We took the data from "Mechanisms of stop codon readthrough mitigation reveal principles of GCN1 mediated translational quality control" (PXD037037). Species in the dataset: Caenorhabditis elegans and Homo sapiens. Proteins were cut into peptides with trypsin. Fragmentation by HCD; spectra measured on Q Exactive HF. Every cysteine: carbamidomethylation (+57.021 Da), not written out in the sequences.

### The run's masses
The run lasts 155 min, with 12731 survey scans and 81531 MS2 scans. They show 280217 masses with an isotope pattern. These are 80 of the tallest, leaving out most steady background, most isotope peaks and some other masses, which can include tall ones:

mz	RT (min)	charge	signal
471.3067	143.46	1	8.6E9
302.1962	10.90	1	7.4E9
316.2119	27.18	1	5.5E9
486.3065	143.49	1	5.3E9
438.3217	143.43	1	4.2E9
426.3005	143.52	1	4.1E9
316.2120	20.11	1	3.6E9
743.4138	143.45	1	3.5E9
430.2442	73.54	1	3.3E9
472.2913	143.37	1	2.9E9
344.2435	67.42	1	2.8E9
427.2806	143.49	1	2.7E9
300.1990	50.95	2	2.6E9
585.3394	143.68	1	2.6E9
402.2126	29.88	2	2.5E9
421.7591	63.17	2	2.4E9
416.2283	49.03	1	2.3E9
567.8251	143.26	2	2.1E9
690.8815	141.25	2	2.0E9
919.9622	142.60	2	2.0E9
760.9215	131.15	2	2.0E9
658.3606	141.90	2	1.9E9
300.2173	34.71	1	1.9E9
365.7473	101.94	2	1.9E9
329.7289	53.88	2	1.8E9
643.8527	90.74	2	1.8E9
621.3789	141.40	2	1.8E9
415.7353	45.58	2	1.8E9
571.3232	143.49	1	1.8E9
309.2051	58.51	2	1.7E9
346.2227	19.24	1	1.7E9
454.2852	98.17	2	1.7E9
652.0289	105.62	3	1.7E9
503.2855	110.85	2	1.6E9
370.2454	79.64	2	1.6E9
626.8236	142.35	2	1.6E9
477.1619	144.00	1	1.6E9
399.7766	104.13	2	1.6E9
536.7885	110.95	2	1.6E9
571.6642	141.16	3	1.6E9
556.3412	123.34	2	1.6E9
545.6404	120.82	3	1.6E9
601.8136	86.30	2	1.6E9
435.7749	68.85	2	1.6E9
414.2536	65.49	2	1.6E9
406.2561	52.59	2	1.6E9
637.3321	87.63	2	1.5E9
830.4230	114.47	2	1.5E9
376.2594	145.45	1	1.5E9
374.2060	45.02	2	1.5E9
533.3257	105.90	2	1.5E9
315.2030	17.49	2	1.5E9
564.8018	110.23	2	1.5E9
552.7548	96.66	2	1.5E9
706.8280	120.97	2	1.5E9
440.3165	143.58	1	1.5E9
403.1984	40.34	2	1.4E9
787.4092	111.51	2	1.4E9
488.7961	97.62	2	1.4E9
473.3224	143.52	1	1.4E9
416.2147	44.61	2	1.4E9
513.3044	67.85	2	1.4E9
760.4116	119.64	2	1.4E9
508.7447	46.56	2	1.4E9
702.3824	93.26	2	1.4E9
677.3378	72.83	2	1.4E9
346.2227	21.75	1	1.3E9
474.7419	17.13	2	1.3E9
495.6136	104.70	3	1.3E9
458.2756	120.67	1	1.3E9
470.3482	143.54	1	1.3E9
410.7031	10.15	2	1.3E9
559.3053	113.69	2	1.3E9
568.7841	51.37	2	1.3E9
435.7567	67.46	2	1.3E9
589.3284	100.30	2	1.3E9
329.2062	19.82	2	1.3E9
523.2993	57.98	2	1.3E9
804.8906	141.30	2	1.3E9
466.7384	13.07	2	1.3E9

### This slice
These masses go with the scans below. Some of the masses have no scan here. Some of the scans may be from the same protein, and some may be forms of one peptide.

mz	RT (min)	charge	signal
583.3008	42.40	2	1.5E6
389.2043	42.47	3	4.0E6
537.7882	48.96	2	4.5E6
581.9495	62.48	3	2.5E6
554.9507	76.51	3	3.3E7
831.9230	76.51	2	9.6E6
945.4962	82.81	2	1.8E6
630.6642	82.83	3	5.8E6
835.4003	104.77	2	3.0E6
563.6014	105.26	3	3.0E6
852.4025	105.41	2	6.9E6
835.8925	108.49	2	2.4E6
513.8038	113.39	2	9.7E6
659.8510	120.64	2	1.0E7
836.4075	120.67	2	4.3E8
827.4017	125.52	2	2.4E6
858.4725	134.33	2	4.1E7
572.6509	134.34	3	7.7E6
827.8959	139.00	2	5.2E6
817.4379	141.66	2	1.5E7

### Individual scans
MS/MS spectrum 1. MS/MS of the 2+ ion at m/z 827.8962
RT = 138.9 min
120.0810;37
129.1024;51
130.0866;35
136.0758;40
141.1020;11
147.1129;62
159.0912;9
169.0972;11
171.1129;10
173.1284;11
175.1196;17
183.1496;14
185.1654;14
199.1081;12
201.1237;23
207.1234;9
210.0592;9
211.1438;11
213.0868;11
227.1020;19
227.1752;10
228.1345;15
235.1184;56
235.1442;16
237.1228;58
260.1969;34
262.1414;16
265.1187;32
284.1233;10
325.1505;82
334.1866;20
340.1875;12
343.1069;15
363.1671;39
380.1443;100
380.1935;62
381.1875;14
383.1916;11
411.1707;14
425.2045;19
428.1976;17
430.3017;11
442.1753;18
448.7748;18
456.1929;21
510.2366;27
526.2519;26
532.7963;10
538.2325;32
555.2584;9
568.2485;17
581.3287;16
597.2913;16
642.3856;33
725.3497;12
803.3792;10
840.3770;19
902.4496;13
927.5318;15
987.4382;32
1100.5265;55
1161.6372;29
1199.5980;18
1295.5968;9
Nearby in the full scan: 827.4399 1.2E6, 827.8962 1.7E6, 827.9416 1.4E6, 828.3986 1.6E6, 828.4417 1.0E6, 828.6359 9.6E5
Suggested sequence: LNN(-17.03)MVLFDQATYDK
Posterior probability: 70%
From: Small ribosomal subunit protein eS25 (rps-25, P52821), if the peptide is right
Fragment assignments:
147.1129  y1
262.1414  y2
425.2045  y3
526.2519  y4
597.2913  y5
725.3497  y6
840.3770  y7
987.4382  y8
1100.5265  y9
1199.5980  y10
228.1345  b2
325.1505  b3
456.1929  b4
555.2584  b5
129.1024  y1-H2O
130.0866  y1-NH3
538.2325  b5-NH3
428.1976  a4
343.1069  int(NN(-17.03)M)
380.1443  int(TYD)
442.1753  int(NN(-17.03)MV)
120.0810  imm F
136.0758  imm Y

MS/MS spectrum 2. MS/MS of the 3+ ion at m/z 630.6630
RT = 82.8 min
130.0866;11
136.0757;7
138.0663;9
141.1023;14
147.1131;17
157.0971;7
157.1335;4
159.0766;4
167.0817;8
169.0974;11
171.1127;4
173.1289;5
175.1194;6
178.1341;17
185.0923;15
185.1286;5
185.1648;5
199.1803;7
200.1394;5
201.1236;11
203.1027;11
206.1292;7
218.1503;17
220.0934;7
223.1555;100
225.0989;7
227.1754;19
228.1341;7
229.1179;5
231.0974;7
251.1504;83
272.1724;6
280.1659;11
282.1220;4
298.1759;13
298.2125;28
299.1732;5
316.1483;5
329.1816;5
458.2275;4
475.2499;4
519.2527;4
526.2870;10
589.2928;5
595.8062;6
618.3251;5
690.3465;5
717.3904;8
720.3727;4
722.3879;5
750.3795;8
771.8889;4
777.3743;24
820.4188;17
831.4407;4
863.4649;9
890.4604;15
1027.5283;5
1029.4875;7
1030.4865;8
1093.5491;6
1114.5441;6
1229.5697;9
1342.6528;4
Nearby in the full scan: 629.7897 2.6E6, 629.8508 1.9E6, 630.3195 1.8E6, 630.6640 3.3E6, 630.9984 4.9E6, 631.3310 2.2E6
Suggested sequence: HLPSLLDSHISTNQEAK
Posterior probability: 99%
From: Large ribosomal subunit protein uL10m (mrpl-10, Q21083)
Fragment assignments:
147.1131  y1
218.1503  y2
475.2499  y4
589.2928  y5
690.3465  y6
777.3743  y7
890.4604  y8
1027.5283  y9
1114.5441  y10
1229.5697  y11
1342.6528  y12
771.8889  y14++
820.4188  y15++
251.1504  b2
863.4649  b8
130.0866  y1-NH3
200.1394  y2-H2O
201.1236  y2-NH3
329.1816  y3-H2O
458.2275  y4-NH3
223.1555  a2
157.0971  int(PS-CO)
167.0817  int(PS-H2O)
185.0923  int(PS)
199.1803  int(LL-CO)
225.0989  int(SH)
227.1754  int(LL)
229.1179  int(LD)
280.1659  int(LPS-H2O)
298.1759  int(LPS)
316.1483  int(LDS)
526.2870  int(PSLLD)

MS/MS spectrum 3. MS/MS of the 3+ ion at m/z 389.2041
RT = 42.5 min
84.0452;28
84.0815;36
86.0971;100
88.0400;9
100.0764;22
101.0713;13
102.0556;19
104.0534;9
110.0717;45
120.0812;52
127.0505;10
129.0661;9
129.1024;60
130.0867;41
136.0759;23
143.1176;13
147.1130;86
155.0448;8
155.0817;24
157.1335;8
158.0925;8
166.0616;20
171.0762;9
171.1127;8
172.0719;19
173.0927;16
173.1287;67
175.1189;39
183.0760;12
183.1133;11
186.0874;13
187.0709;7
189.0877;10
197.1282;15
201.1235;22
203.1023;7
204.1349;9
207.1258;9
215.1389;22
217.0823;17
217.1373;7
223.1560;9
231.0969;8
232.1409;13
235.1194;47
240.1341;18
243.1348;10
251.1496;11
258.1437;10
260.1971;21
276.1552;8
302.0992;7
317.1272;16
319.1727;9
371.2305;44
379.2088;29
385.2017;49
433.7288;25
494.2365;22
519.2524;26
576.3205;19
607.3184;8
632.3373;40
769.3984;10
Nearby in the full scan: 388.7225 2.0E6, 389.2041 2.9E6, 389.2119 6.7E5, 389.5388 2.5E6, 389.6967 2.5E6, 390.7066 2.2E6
Suggested sequence: EAVPHLEASGR
Posterior probability: 99%
From: DeHydrogenases, Short chain (dhs-13, O16619)
Fragment assignments:
175.1189  y1
232.1409  y2
319.1727  y3
519.2524  y5
632.3373  y6
769.3984  y7
385.2017  y7++
433.7288  y8++
158.0925  y1-NH3
183.0760  b2-H2O
102.0556  a1
173.0927  a2
84.0452  imm E-H2O
86.0971  imm L/I
110.0717  imm H

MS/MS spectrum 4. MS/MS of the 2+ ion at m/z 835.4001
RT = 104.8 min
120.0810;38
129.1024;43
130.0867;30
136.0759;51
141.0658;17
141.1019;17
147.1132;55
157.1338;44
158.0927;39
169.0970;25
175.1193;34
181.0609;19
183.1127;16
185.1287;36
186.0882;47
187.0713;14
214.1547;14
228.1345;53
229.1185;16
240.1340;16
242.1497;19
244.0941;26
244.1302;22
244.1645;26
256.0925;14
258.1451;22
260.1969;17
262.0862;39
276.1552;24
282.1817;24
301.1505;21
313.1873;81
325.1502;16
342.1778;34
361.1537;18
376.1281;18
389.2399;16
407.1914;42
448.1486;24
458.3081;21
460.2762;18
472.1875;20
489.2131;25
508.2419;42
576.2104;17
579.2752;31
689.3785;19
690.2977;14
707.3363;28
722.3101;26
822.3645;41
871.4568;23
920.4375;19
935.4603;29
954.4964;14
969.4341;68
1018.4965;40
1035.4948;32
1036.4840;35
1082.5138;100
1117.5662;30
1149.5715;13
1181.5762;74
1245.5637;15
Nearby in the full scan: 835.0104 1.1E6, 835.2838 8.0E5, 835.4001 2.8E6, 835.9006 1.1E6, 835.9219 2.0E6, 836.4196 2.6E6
Suggested sequence: LNNM(+15.99)VLFDQATYD(-18.01)K
Posterior probability: 90%
From: Small ribosomal subunit protein eS25 (rps-25, P52821)
Fragment assignments:
147.1132  y1
244.1302  y2
407.1914  y3
508.2419  y4
579.2752  y5
707.3363  y6
822.3645  y7
969.4341  y8
1082.5138  y9
1181.5762  y10
228.1345  b2
342.1778  b3
489.2131  b4
129.1024  y1-H2O
130.0867  y1-NH3
325.1502  b3-NH3
472.1875  b4-NH3
244.0941  int(DQ)
262.0862  int(NM(+15.99))
301.1505  int(QAT)
361.1537  int(NM(+15.99)V)
376.1281  int(NNM(+15.99))
120.0810  imm F
136.0759  imm Y

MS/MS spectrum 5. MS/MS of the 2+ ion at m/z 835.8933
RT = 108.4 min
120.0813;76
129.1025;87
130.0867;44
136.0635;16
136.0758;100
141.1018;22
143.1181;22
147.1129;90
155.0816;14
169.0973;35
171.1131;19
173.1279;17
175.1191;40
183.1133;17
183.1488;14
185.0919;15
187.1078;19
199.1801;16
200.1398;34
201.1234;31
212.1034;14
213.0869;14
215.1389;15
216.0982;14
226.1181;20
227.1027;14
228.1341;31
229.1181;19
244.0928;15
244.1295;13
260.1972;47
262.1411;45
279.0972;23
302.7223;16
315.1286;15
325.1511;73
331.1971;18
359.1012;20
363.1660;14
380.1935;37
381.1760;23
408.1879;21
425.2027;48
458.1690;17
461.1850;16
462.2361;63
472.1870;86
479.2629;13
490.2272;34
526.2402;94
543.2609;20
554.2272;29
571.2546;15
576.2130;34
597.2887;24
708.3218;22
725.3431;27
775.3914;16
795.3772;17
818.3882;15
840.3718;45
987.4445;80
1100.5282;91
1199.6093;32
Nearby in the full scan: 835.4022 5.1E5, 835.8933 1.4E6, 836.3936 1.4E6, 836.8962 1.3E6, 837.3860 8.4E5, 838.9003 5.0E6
Suggested sequence: LNN(-17.03)M(+15.99)VLFDQATYDK
Posterior probability: 70%
From: Small ribosomal subunit protein eS25 (rps-25, P52821), if the peptide is right
Fragment assignments:
147.1129  y1
262.1411  y2
425.2027  y3
597.2887  y5
725.3431  y6
840.3718  y7
987.4445  y8
1100.5282  y9
1199.6093  y10
228.1341  b2
325.1511  b3
472.1870  b4
571.2546  b5
129.1025  y1-H2O
130.0867  y1-NH3
244.1295  y2-H2O
708.3218  y6-NH3
408.1879  b4-CH4SO
554.2272  b5-NH3
200.1398  a2
543.2609  a5
216.0982  int(DQ-CO)
244.0928  int(DQ)
279.0972  int(YD)
315.1286  int(DQA)
359.1012  int(NN(-17.03)M(+15.99))
458.1690  int(NN(-17.03)M(+15.99)V)
120.0813  imm F
136.0758  imm Y

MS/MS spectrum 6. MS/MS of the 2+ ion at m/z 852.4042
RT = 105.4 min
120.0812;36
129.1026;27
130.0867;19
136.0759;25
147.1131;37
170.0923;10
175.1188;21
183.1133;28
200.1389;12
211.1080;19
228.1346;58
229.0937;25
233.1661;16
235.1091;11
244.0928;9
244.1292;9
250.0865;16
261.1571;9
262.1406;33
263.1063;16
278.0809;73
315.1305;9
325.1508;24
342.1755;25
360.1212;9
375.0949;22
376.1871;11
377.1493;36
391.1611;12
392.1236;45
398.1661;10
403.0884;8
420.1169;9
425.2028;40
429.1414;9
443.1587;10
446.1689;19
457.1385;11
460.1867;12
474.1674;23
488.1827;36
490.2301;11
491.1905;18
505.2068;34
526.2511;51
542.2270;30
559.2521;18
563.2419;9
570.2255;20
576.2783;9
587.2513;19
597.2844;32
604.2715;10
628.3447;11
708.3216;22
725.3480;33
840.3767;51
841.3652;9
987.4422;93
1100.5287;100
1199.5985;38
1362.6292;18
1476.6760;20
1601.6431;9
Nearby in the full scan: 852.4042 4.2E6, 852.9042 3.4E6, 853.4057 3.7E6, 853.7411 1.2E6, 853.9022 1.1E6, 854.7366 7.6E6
Against scan 4, the neutral mass is about 34.01 Da heavier. Recurring here: that scan's b2, b3 and y1.
Suggested sequence: LNNM(+31.99)VLFDQATYDK
Posterior probability: 90%
From: Small ribosomal subunit protein eS25 (rps-25, P52821)
Fragment assignments:
147.1131  y1
262.1406  y2
425.2028  y3
526.2511  y4
597.2844  y5
725.3480  y6
840.3767  y7
987.4422  y8
1100.5287  y9
1199.5985  y10
1362.6292  y11
1476.6760  y12
228.1346  b2
342.1755  b3
505.2068  b4
604.2715  b5
129.1026  y1-H2O
130.0867  y1-NH3
244.1292  y2-H2O
708.3216  y6-NH3
211.1080  b2-NH3
325.1508  b3-NH3
488.1827  b4-NH3
587.2513  b5-NH3
200.1389  a2
576.2783  a5
229.0937  int(NN)
235.1091  int(M(+31.99)V-CO)
244.0928  int(DQ)
250.0865  int(NM(+31.99)-CO)
263.1063  int(M(+31.99)V)
278.0809  int(NM(+31.99))
315.1305  int(DQA)
376.1871  int(LFD)
377.1493  int(NM(+31.99)V)
391.1611  int(FDQ)
392.1236  int(NNM(+31.99))
490.2301  int(NM(+31.99)VL)
491.1905  int(NNM(+31.99)V)
120.0812  imm F
136.0759  imm Y

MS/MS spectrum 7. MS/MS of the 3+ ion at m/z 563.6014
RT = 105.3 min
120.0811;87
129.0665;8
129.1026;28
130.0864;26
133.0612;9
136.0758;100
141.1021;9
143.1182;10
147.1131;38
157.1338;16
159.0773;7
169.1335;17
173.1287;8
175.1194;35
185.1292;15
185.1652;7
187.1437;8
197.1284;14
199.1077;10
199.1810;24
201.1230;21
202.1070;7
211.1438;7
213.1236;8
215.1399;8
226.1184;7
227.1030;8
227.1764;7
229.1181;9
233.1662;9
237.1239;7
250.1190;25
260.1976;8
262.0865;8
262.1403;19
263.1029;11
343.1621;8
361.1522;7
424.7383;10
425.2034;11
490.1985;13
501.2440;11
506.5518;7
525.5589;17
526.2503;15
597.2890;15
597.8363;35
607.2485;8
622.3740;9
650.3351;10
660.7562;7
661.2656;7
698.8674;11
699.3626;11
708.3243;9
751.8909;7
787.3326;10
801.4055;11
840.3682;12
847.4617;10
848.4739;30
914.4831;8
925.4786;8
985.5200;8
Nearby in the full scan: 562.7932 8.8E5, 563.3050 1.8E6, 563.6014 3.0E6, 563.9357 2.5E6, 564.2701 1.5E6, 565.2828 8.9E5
Against scan 6, the neutral mass is about 15.01 Da lighter. Recurring here: scan 6's y1, y2, y3, y4, y5 and y7. Shifted by that mass: that scan's b4 to 490.1985.
Suggested sequence: LN(+0.98)NM(+15.99)VLFDQATYDK
Posterior probability: 95%
From: Small ribosomal subunit protein eS25 (rps-25, P52821)
Fragment assignments:
147.1131  y1
262.1403  y2
425.2034  y3
526.2503  y4
597.2890  y5
840.3682  y7
229.1181  b2
343.1621  b3
490.1985  b4
129.1026  y1-H2O
130.0864  y1-NH3
708.3243  y6-NH3
201.1230  a2
361.1522  int(NM(+15.99)V)
120.0811  imm F
136.0758  imm Y

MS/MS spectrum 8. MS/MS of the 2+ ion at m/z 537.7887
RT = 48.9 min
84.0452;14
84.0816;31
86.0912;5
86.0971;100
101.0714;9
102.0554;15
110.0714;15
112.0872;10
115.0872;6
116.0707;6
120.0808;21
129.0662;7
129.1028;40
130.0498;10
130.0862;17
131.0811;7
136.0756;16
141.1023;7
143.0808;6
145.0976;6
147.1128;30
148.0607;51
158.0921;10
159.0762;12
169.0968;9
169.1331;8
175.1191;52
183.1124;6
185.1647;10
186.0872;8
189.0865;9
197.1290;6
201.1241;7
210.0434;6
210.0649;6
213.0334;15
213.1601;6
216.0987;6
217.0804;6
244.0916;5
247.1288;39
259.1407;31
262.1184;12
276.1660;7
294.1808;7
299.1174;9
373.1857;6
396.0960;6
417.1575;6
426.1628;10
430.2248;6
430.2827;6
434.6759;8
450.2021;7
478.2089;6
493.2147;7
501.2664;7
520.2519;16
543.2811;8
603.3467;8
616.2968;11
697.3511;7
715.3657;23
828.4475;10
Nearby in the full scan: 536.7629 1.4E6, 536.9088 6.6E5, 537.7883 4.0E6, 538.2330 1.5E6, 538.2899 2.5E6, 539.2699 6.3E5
Suggested sequence: ATKEADVIVE
Posterior probability: 98%
From: Small ribosomal subunit protein eS25 (rps-25, P52821)
Fragment assignments:
148.0607  y1
247.1288  y2
430.2248  b4
501.2664  b5
616.2968  b6
715.3657  b7
828.4475  b8
130.0498  y1-H2O
697.3511  b7-H2O
145.0976  a2
84.0452  imm E-H2O
84.0816  imm K-NH3
86.0971  imm L/I
102.0554  imm E

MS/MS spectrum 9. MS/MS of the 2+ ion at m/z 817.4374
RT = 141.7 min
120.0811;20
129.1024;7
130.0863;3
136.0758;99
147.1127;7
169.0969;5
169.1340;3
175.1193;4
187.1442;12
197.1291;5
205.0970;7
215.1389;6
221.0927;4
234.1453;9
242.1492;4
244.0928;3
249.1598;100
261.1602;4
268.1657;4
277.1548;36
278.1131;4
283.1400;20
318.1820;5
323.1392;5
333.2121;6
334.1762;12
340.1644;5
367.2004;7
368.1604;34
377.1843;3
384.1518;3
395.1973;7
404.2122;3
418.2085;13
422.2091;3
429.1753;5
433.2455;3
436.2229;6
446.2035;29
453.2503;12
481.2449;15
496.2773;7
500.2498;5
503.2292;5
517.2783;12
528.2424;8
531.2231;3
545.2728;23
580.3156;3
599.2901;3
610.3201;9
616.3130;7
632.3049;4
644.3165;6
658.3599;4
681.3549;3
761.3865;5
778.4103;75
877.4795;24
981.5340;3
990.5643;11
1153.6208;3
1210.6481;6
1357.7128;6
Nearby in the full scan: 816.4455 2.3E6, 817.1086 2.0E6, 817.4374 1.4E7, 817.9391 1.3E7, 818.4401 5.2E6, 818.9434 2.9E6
Suggested sequence: YIFGYIVPANYVSK
Posterior probability: 99%
From: Probable ATP synthase subunit g 1, mitochondrial (asg-1, P90921)
Fragment assignments:
147.1127  y1
234.1453  y2
333.2121  y3
496.2773  y4
610.3201  y5
681.3549  y6
778.4103  y7
877.4795  y8
990.5643  y9
1153.6208  y10
1210.6481  y11
1357.7128  y12
277.1548  b2
481.2449  b4
129.1024  y1-H2O
130.0863  y1-NH3
761.3865  y7-NH3
249.1598  a2
453.2503  a4
169.0969  int(PA)
169.1340  int(VP-CO)
197.1291  int(VP)
205.0970  int(FG)
221.0927  int(GY)
261.1602  int(IF)
268.1657  int(VPA)
278.1131  int(NY)
283.1400  int(PAN)
318.1820  int(IFG)
334.1762  int(GYI)
368.1604  int(FGY)
377.1843  int(NYV)
433.2455  int(GYIV)
446.2035  int(PANY)
545.2728  int(PANYV)
632.3049  int(PANYVS)
120.0811  imm F
136.0758  imm Y

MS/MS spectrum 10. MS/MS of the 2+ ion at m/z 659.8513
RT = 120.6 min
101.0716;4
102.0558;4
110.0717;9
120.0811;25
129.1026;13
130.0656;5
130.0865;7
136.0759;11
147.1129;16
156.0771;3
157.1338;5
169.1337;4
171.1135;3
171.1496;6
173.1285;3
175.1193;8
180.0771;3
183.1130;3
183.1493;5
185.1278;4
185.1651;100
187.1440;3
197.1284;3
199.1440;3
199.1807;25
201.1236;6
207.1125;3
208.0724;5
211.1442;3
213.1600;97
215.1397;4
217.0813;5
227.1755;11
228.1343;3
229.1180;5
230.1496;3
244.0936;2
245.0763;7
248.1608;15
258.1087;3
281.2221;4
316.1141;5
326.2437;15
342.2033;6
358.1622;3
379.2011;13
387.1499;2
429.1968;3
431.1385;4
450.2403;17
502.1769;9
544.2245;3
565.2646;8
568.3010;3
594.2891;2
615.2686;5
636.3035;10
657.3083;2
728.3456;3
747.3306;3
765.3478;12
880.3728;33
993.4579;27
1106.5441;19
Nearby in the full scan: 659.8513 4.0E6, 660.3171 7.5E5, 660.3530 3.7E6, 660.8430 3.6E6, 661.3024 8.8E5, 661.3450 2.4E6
Suggested sequence: LVILDEADAMTK
Posterior probability: 99%
From: Probable replication factor C subunit 5 (F44B9.8, P34429)
Fragment assignments:
147.1129  y1
248.1608  y2
379.2011  y3
450.2403  y4
565.2646  y5
636.3035  y6
765.3478  y7
880.3728  y8
993.4579  y9
1106.5441  y10
213.1600  b2
326.2437  b3
129.1026  y1-H2O
130.0865  y1-NH3
230.1496  y2-H2O
747.3306  y7-H2O
185.1651  a2
199.1807  int(IL-CO)
201.1236  int(LD-CO)
217.0813  int(DE-CO)
227.1755  int(IL)
229.1180  int(LD)
245.0763  int(DE)
258.1087  int(ADA)
316.1141  int(DEA)
342.2033  int(ILD)
358.1622  int(LDE)
387.1499  int(EADA)
429.1968  int(LDEA)
431.1385  int(DEAD)
102.0558  imm E

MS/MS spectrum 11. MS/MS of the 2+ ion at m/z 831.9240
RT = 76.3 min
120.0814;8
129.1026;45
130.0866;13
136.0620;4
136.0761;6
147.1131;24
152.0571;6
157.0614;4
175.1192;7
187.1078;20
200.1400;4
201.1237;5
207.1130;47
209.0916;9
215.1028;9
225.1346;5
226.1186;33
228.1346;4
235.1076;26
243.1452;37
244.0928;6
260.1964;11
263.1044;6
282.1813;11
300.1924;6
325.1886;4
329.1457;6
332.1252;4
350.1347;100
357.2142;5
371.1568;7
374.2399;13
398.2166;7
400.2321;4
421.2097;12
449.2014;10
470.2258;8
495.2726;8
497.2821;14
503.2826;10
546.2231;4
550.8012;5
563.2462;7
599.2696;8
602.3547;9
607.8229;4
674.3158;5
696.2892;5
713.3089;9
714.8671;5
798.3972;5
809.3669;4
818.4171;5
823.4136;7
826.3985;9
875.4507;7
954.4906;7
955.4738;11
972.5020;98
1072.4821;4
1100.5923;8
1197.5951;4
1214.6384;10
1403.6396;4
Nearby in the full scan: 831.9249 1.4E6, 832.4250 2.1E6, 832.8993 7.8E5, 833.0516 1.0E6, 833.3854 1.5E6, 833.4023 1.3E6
Suggested sequence: SFDVNKPGSEVENLK
Posterior probability: 99%
From: protein-synthesizing GTPase (eif-2gamma, Q95XR0)
Fragment assignments:
147.1131  y1
260.1964  y2
374.2399  y3
503.2826  y4
602.3547  y5
818.4171  y7
875.4507  y8
972.5020  y9
1100.5923  y10
550.8012  y10++
1214.6384  y11
607.8229  y11++
714.8671  y13++
235.1076  b2
350.1347  b3
449.2014  b4
563.2462  b5
1403.6396  b13
129.1026  y1-H2O
130.0866  y1-NH3
357.2142  y3-NH3
954.4906  y9-H2O
955.4738  y9-NH3
332.1252  b3-H2O
546.2231  b5-NH3
674.3158  b6-NH3
207.1130  a2
421.2097  a4
823.4136  p-NH3++
187.1078  int(DV-CO)
200.1400  int(NL-CO)
215.1028  int(DV)
228.1346  int(NL)
243.1452  int(NK)
244.0928  int(EN)
263.1044  int(FD)
329.1457  int(DVN)
371.1568  int(PGSE)
470.2258  int(PGSEV)
599.2696  int(PGSEVE)
120.0814  imm F

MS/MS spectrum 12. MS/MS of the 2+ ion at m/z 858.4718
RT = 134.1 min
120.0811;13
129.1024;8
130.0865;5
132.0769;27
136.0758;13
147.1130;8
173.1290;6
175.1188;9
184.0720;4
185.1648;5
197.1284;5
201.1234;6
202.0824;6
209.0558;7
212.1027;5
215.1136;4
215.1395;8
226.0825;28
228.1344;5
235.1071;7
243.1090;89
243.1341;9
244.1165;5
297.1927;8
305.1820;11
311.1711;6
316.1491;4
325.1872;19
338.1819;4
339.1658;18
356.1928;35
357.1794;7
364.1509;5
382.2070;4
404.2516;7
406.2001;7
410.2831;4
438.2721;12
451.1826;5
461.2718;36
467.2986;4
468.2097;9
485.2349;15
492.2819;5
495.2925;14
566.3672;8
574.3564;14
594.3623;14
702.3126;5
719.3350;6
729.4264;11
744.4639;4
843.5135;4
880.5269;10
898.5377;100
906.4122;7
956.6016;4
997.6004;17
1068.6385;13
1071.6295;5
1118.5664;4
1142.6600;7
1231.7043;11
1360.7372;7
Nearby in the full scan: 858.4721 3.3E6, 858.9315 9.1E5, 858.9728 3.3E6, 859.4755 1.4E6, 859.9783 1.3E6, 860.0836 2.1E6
Suggested sequence: NQLEYAVPGGLIGVGTK
Posterior probability: 99%
From: protein-synthesizing GTPase (eif-2gamma, Q95XR0)
Fragment assignments:
147.1130  y1
305.1820  y3
404.2516  y4
461.2718  y5
574.3564  y6
744.4639  y8
898.5377  y10
997.6004  y11
1068.6385  y12
1231.7043  y13
1360.7372  y14
243.1090  b2
356.1928  b3
485.2349  b4
719.3350  b6
129.1024  y1-H2O
130.0865  y1-NH3
880.5269  y10-H2O
226.0825  b2-NH3
338.1819  b3-H2O
339.1658  b3-NH3
468.2097  b4-NH3
702.3126  b6-NH3
215.1136  a2
197.1284  int(VP)
212.1027  int(PGG)
215.1395  int(LE-CO)
228.1344  int(GGL)
235.1071  int(YA)
243.1341  int(LE)
311.1711  int(VPGG)
325.1872  int(AVPG)
364.1509  int(EYA)
406.2001  int(LEY)
438.2721  int(PGGLI)
495.2925  int(PGGLIG)
136.0758  imm Y

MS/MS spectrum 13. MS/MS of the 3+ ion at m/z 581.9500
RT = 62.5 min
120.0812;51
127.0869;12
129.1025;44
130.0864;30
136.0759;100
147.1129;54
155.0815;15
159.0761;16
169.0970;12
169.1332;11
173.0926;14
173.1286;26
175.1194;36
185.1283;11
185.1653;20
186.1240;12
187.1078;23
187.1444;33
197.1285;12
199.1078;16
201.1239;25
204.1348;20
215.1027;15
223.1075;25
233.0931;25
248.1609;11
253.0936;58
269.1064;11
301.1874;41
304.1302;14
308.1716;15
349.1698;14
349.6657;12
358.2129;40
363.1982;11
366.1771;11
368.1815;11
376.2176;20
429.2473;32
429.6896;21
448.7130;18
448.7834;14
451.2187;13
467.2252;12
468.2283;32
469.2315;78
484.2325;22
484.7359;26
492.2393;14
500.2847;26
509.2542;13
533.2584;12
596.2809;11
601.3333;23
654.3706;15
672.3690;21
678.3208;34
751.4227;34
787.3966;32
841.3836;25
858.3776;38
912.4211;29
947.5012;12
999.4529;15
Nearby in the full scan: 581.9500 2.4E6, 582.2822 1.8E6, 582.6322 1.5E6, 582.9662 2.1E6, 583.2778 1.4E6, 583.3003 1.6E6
Suggested sequence: LGHSNSFDVDATAAGPGK
Posterior probability: 99%
From: Calponin-homology (CH) domain-containing protein (fln-2, D0VWL6)
Fragment assignments:
147.1129  y1
204.1348  y2
301.1874  y3
358.2129  y4
429.2473  y5
500.2847  y6
601.3333  y7
672.3690  y8
787.3966  y9
308.1716  b3
596.2809  b6
858.3776  b8
429.6896  b8++
129.1025  y1-H2O
130.0864  y1-NH3
186.1240  y2-H2O
187.1078  y2-NH3
120.0812  imm F

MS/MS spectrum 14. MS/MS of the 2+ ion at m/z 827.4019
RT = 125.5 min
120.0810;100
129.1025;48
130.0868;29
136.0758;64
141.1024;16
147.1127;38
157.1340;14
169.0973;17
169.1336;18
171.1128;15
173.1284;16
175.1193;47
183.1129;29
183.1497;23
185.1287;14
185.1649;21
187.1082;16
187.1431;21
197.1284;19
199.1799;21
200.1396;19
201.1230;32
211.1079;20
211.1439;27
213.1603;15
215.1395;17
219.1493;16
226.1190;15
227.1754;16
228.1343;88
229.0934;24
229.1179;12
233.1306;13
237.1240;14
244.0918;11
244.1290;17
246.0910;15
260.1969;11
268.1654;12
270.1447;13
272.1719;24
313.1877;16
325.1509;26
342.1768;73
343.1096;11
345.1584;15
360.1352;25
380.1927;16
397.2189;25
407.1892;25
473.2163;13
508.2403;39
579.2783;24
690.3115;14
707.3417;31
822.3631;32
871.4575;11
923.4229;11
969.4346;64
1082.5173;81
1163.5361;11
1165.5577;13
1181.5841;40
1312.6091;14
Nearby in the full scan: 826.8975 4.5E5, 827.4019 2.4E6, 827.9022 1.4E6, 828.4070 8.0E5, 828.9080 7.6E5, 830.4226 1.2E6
Against scan 4, this peptide measures about 16.00 Da lighter. Shared peaks include that scan's y3, y4, y5, y6, y7, y8, y9 and y10. Moved by the same mass: that scan's b4 to 473.2163.
Suggested sequence: LNNMVLFDQATYD(-18.01)K
Posterior probability: 90%
From: Small ribosomal subunit protein eS25 (rps-25, P52821)
Fragment assignments:
147.1127  y1
244.1290  y2
407.1892  y3
508.2403  y4
579.2783  y5
707.3417  y6
822.3631  y7
969.4346  y8
1082.5173  y9
1181.5841  y10
228.1343  b2
342.1768  b3
473.2163  b4
129.1025  y1-H2O
130.0868  y1-NH3
226.1190  y2-H2O
690.3115  y6-NH3
211.1079  b2-NH3
325.1509  b3-NH3
200.1396  a2
185.1649  int(VL-CO)
213.1603  int(VL)
229.0934  int(NN)
244.0918  int(DQ)
246.0910  int(NM)
345.1584  int(NMV)
360.1352  int(NNM)
120.0810  imm F
136.0758  imm Y

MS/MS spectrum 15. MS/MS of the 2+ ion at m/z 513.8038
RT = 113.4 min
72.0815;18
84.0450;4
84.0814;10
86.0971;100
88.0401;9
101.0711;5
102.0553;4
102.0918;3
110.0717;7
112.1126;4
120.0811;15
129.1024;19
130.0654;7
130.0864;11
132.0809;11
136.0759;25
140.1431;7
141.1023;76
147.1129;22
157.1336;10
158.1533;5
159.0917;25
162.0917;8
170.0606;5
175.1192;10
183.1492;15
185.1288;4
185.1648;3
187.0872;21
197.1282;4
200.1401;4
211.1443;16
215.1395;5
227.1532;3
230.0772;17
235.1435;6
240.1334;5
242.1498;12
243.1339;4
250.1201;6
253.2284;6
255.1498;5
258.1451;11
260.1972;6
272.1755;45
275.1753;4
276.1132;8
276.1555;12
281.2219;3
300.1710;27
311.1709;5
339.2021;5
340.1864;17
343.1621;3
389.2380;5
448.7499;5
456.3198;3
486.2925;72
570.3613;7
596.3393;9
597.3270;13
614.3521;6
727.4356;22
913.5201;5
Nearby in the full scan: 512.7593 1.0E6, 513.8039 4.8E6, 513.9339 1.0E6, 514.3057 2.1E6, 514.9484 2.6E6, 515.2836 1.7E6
Suggested sequence: LWLQPLEK
Posterior probability: 99%
From: Breast cancer type 2 susceptibility protein homolog (CELE_K01H12.4, Q21105)
Fragment assignments:
147.1129  y1
276.1555  y2
389.2380  y3
486.2925  y4
614.3521  y5
727.4356  y6
913.5201  y7
300.1710  b2
129.1024  y1-H2O
130.0864  y1-NH3
258.1451  y2-H2O
596.3393  y5-H2O
597.3270  y5-NH3
448.7499  y7-NH3++
272.1755  a2
183.1492  int(PL-CO)
211.1443  int(PL)
215.1395  int(LE-CO)
242.1498  int(LQ)
243.1339  int(LE)
339.2021  int(LQP)
340.1864  int(PLE)
84.0450  imm E-H2O
84.0814  imm K-NH3
86.0971  imm L/I
101.0711  imm Q
102.0553  imm E
159.0917  imm W

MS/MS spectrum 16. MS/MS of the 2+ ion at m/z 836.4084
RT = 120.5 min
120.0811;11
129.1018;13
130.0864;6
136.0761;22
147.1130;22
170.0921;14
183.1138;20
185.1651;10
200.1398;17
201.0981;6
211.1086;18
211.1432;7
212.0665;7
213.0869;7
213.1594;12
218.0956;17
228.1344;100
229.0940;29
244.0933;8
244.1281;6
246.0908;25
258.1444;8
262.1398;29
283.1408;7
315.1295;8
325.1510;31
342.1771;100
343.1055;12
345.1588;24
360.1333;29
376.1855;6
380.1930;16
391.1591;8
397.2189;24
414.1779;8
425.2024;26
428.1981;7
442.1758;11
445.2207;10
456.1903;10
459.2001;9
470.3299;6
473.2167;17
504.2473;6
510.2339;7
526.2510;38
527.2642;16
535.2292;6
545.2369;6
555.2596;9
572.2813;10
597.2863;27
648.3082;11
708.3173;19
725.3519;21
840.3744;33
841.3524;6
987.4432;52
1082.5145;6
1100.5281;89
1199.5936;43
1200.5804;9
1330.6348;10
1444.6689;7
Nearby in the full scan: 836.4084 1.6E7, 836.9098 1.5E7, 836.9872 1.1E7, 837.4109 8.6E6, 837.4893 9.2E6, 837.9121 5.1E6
Relative to scan 14, the neutral mass is about 18.01 Da heavier. The peaks in common include scan 14's b2, b3, b4 and y1. Moved by the same mass: that scan's y2 to 262.1398, y3 to 425.2024, y4 to 526.2510, y5 to 597.2863, y6 to 725.3519.
Suggested sequence: LNNMVLFDQATYDK
Posterior probability: 99%
From: Small ribosomal subunit protein eS25 (rps-25, P52821)
Fragment assignments:
147.1130  y1
262.1398  y2
425.2024  y3
526.2510  y4
597.2863  y5
725.3519  y6
840.3744  y7
987.4432  y8
1100.5281  y9
1199.5936  y10
1330.6348  y11
1444.6689  y12
228.1344  b2
342.1771  b3
473.2167  b4
572.2813  b5
129.1018  y1-H2O
130.0864  y1-NH3
244.1281  y2-H2O
708.3173  y6-NH3
1082.5145  y9-H2O
211.1086  b2-NH3
325.1510  b3-NH3
456.1903  b4-NH3
555.2596  b5-NH3
200.1398  a2
445.2207  a4
185.1651  int(VL-CO)
201.0981  int(NN-CO)
213.1594  int(VL)
218.0956  int(NM-CO)
229.0940  int(NN)
244.0933  int(DQ)
246.0908  int(NM)
315.1295  int(DQA)
345.1588  int(NMV)
360.1333  int(NNM)
376.1855  int(LFD)
391.1591  int(FDQ)
459.2001  int(NNMV)
504.2473  int(LFDQ)
120.0811  imm F
136.0761  imm Y

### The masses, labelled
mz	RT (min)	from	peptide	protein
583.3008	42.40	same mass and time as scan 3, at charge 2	EAVPHLEASGR	dhs-13
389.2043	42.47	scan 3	EAVPHLEASGR	dhs-13
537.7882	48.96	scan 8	ATKEADVIVE	rps-25
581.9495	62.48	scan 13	LGHSNSFDVDATAAGPGK	fln-2
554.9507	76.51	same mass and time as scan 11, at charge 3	SFDVNKPGSEVENLK	eif-2gamma
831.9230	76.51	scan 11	SFDVNKPGSEVENLK	eif-2gamma
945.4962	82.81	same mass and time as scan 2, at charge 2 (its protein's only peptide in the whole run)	HLPSLLDSHISTNQEAK	mrpl-10 (rests on one peptide)
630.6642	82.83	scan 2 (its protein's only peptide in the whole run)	HLPSLLDSHISTNQEAK	mrpl-10 (rests on one peptide)
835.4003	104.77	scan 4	LNNM(+15.99)VLFDQATYD(-18.01)K	rps-25
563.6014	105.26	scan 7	LN(+0.98)NM(+15.99)VLFDQATYDK	rps-25
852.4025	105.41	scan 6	LNNM(+31.99)VLFDQATYDK	rps-25
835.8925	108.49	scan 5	LNN(-17.03)M(+15.99)VLFDQATYDK (uncertain)	rps-25, if the peptide is right
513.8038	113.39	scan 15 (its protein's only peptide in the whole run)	LWLQPLEK	Breast cancer type 2 susceptibility protein homolog (Q21105) (rests on one peptide)
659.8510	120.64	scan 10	LVILDEADAMTK	F44B9.8
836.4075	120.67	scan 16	LNNMVLFDQATYDK	rps-25
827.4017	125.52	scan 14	LNNMVLFDQATYD(-18.01)K	rps-25
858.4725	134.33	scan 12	NQLEYAVPGGLIGVGTK	eif-2gamma
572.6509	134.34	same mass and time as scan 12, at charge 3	NQLEYAVPGGLIGVGTK	eif-2gamma
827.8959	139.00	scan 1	LNN(-17.03)MVLFDQATYDK (uncertain)	rps-25, if the peptide is right
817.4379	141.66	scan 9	YIFGYIVPANYVSK	asg-1

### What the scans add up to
- Scans 4, 6, 7, 8, 14 and 16: 2 peptides of Small ribosomal subunit protein eS25 (rps-25, P52821). These scans cover residues 40-53 and 108-117 of its 117 residues. Scans 1 and 5 may belong here too.
- Scans 11 and 12: 2 peptides of protein-synthesizing GTPase (eif-2gamma, Q95XR0). These scans cover residues 260-274 and 325-341 of its 469 residues.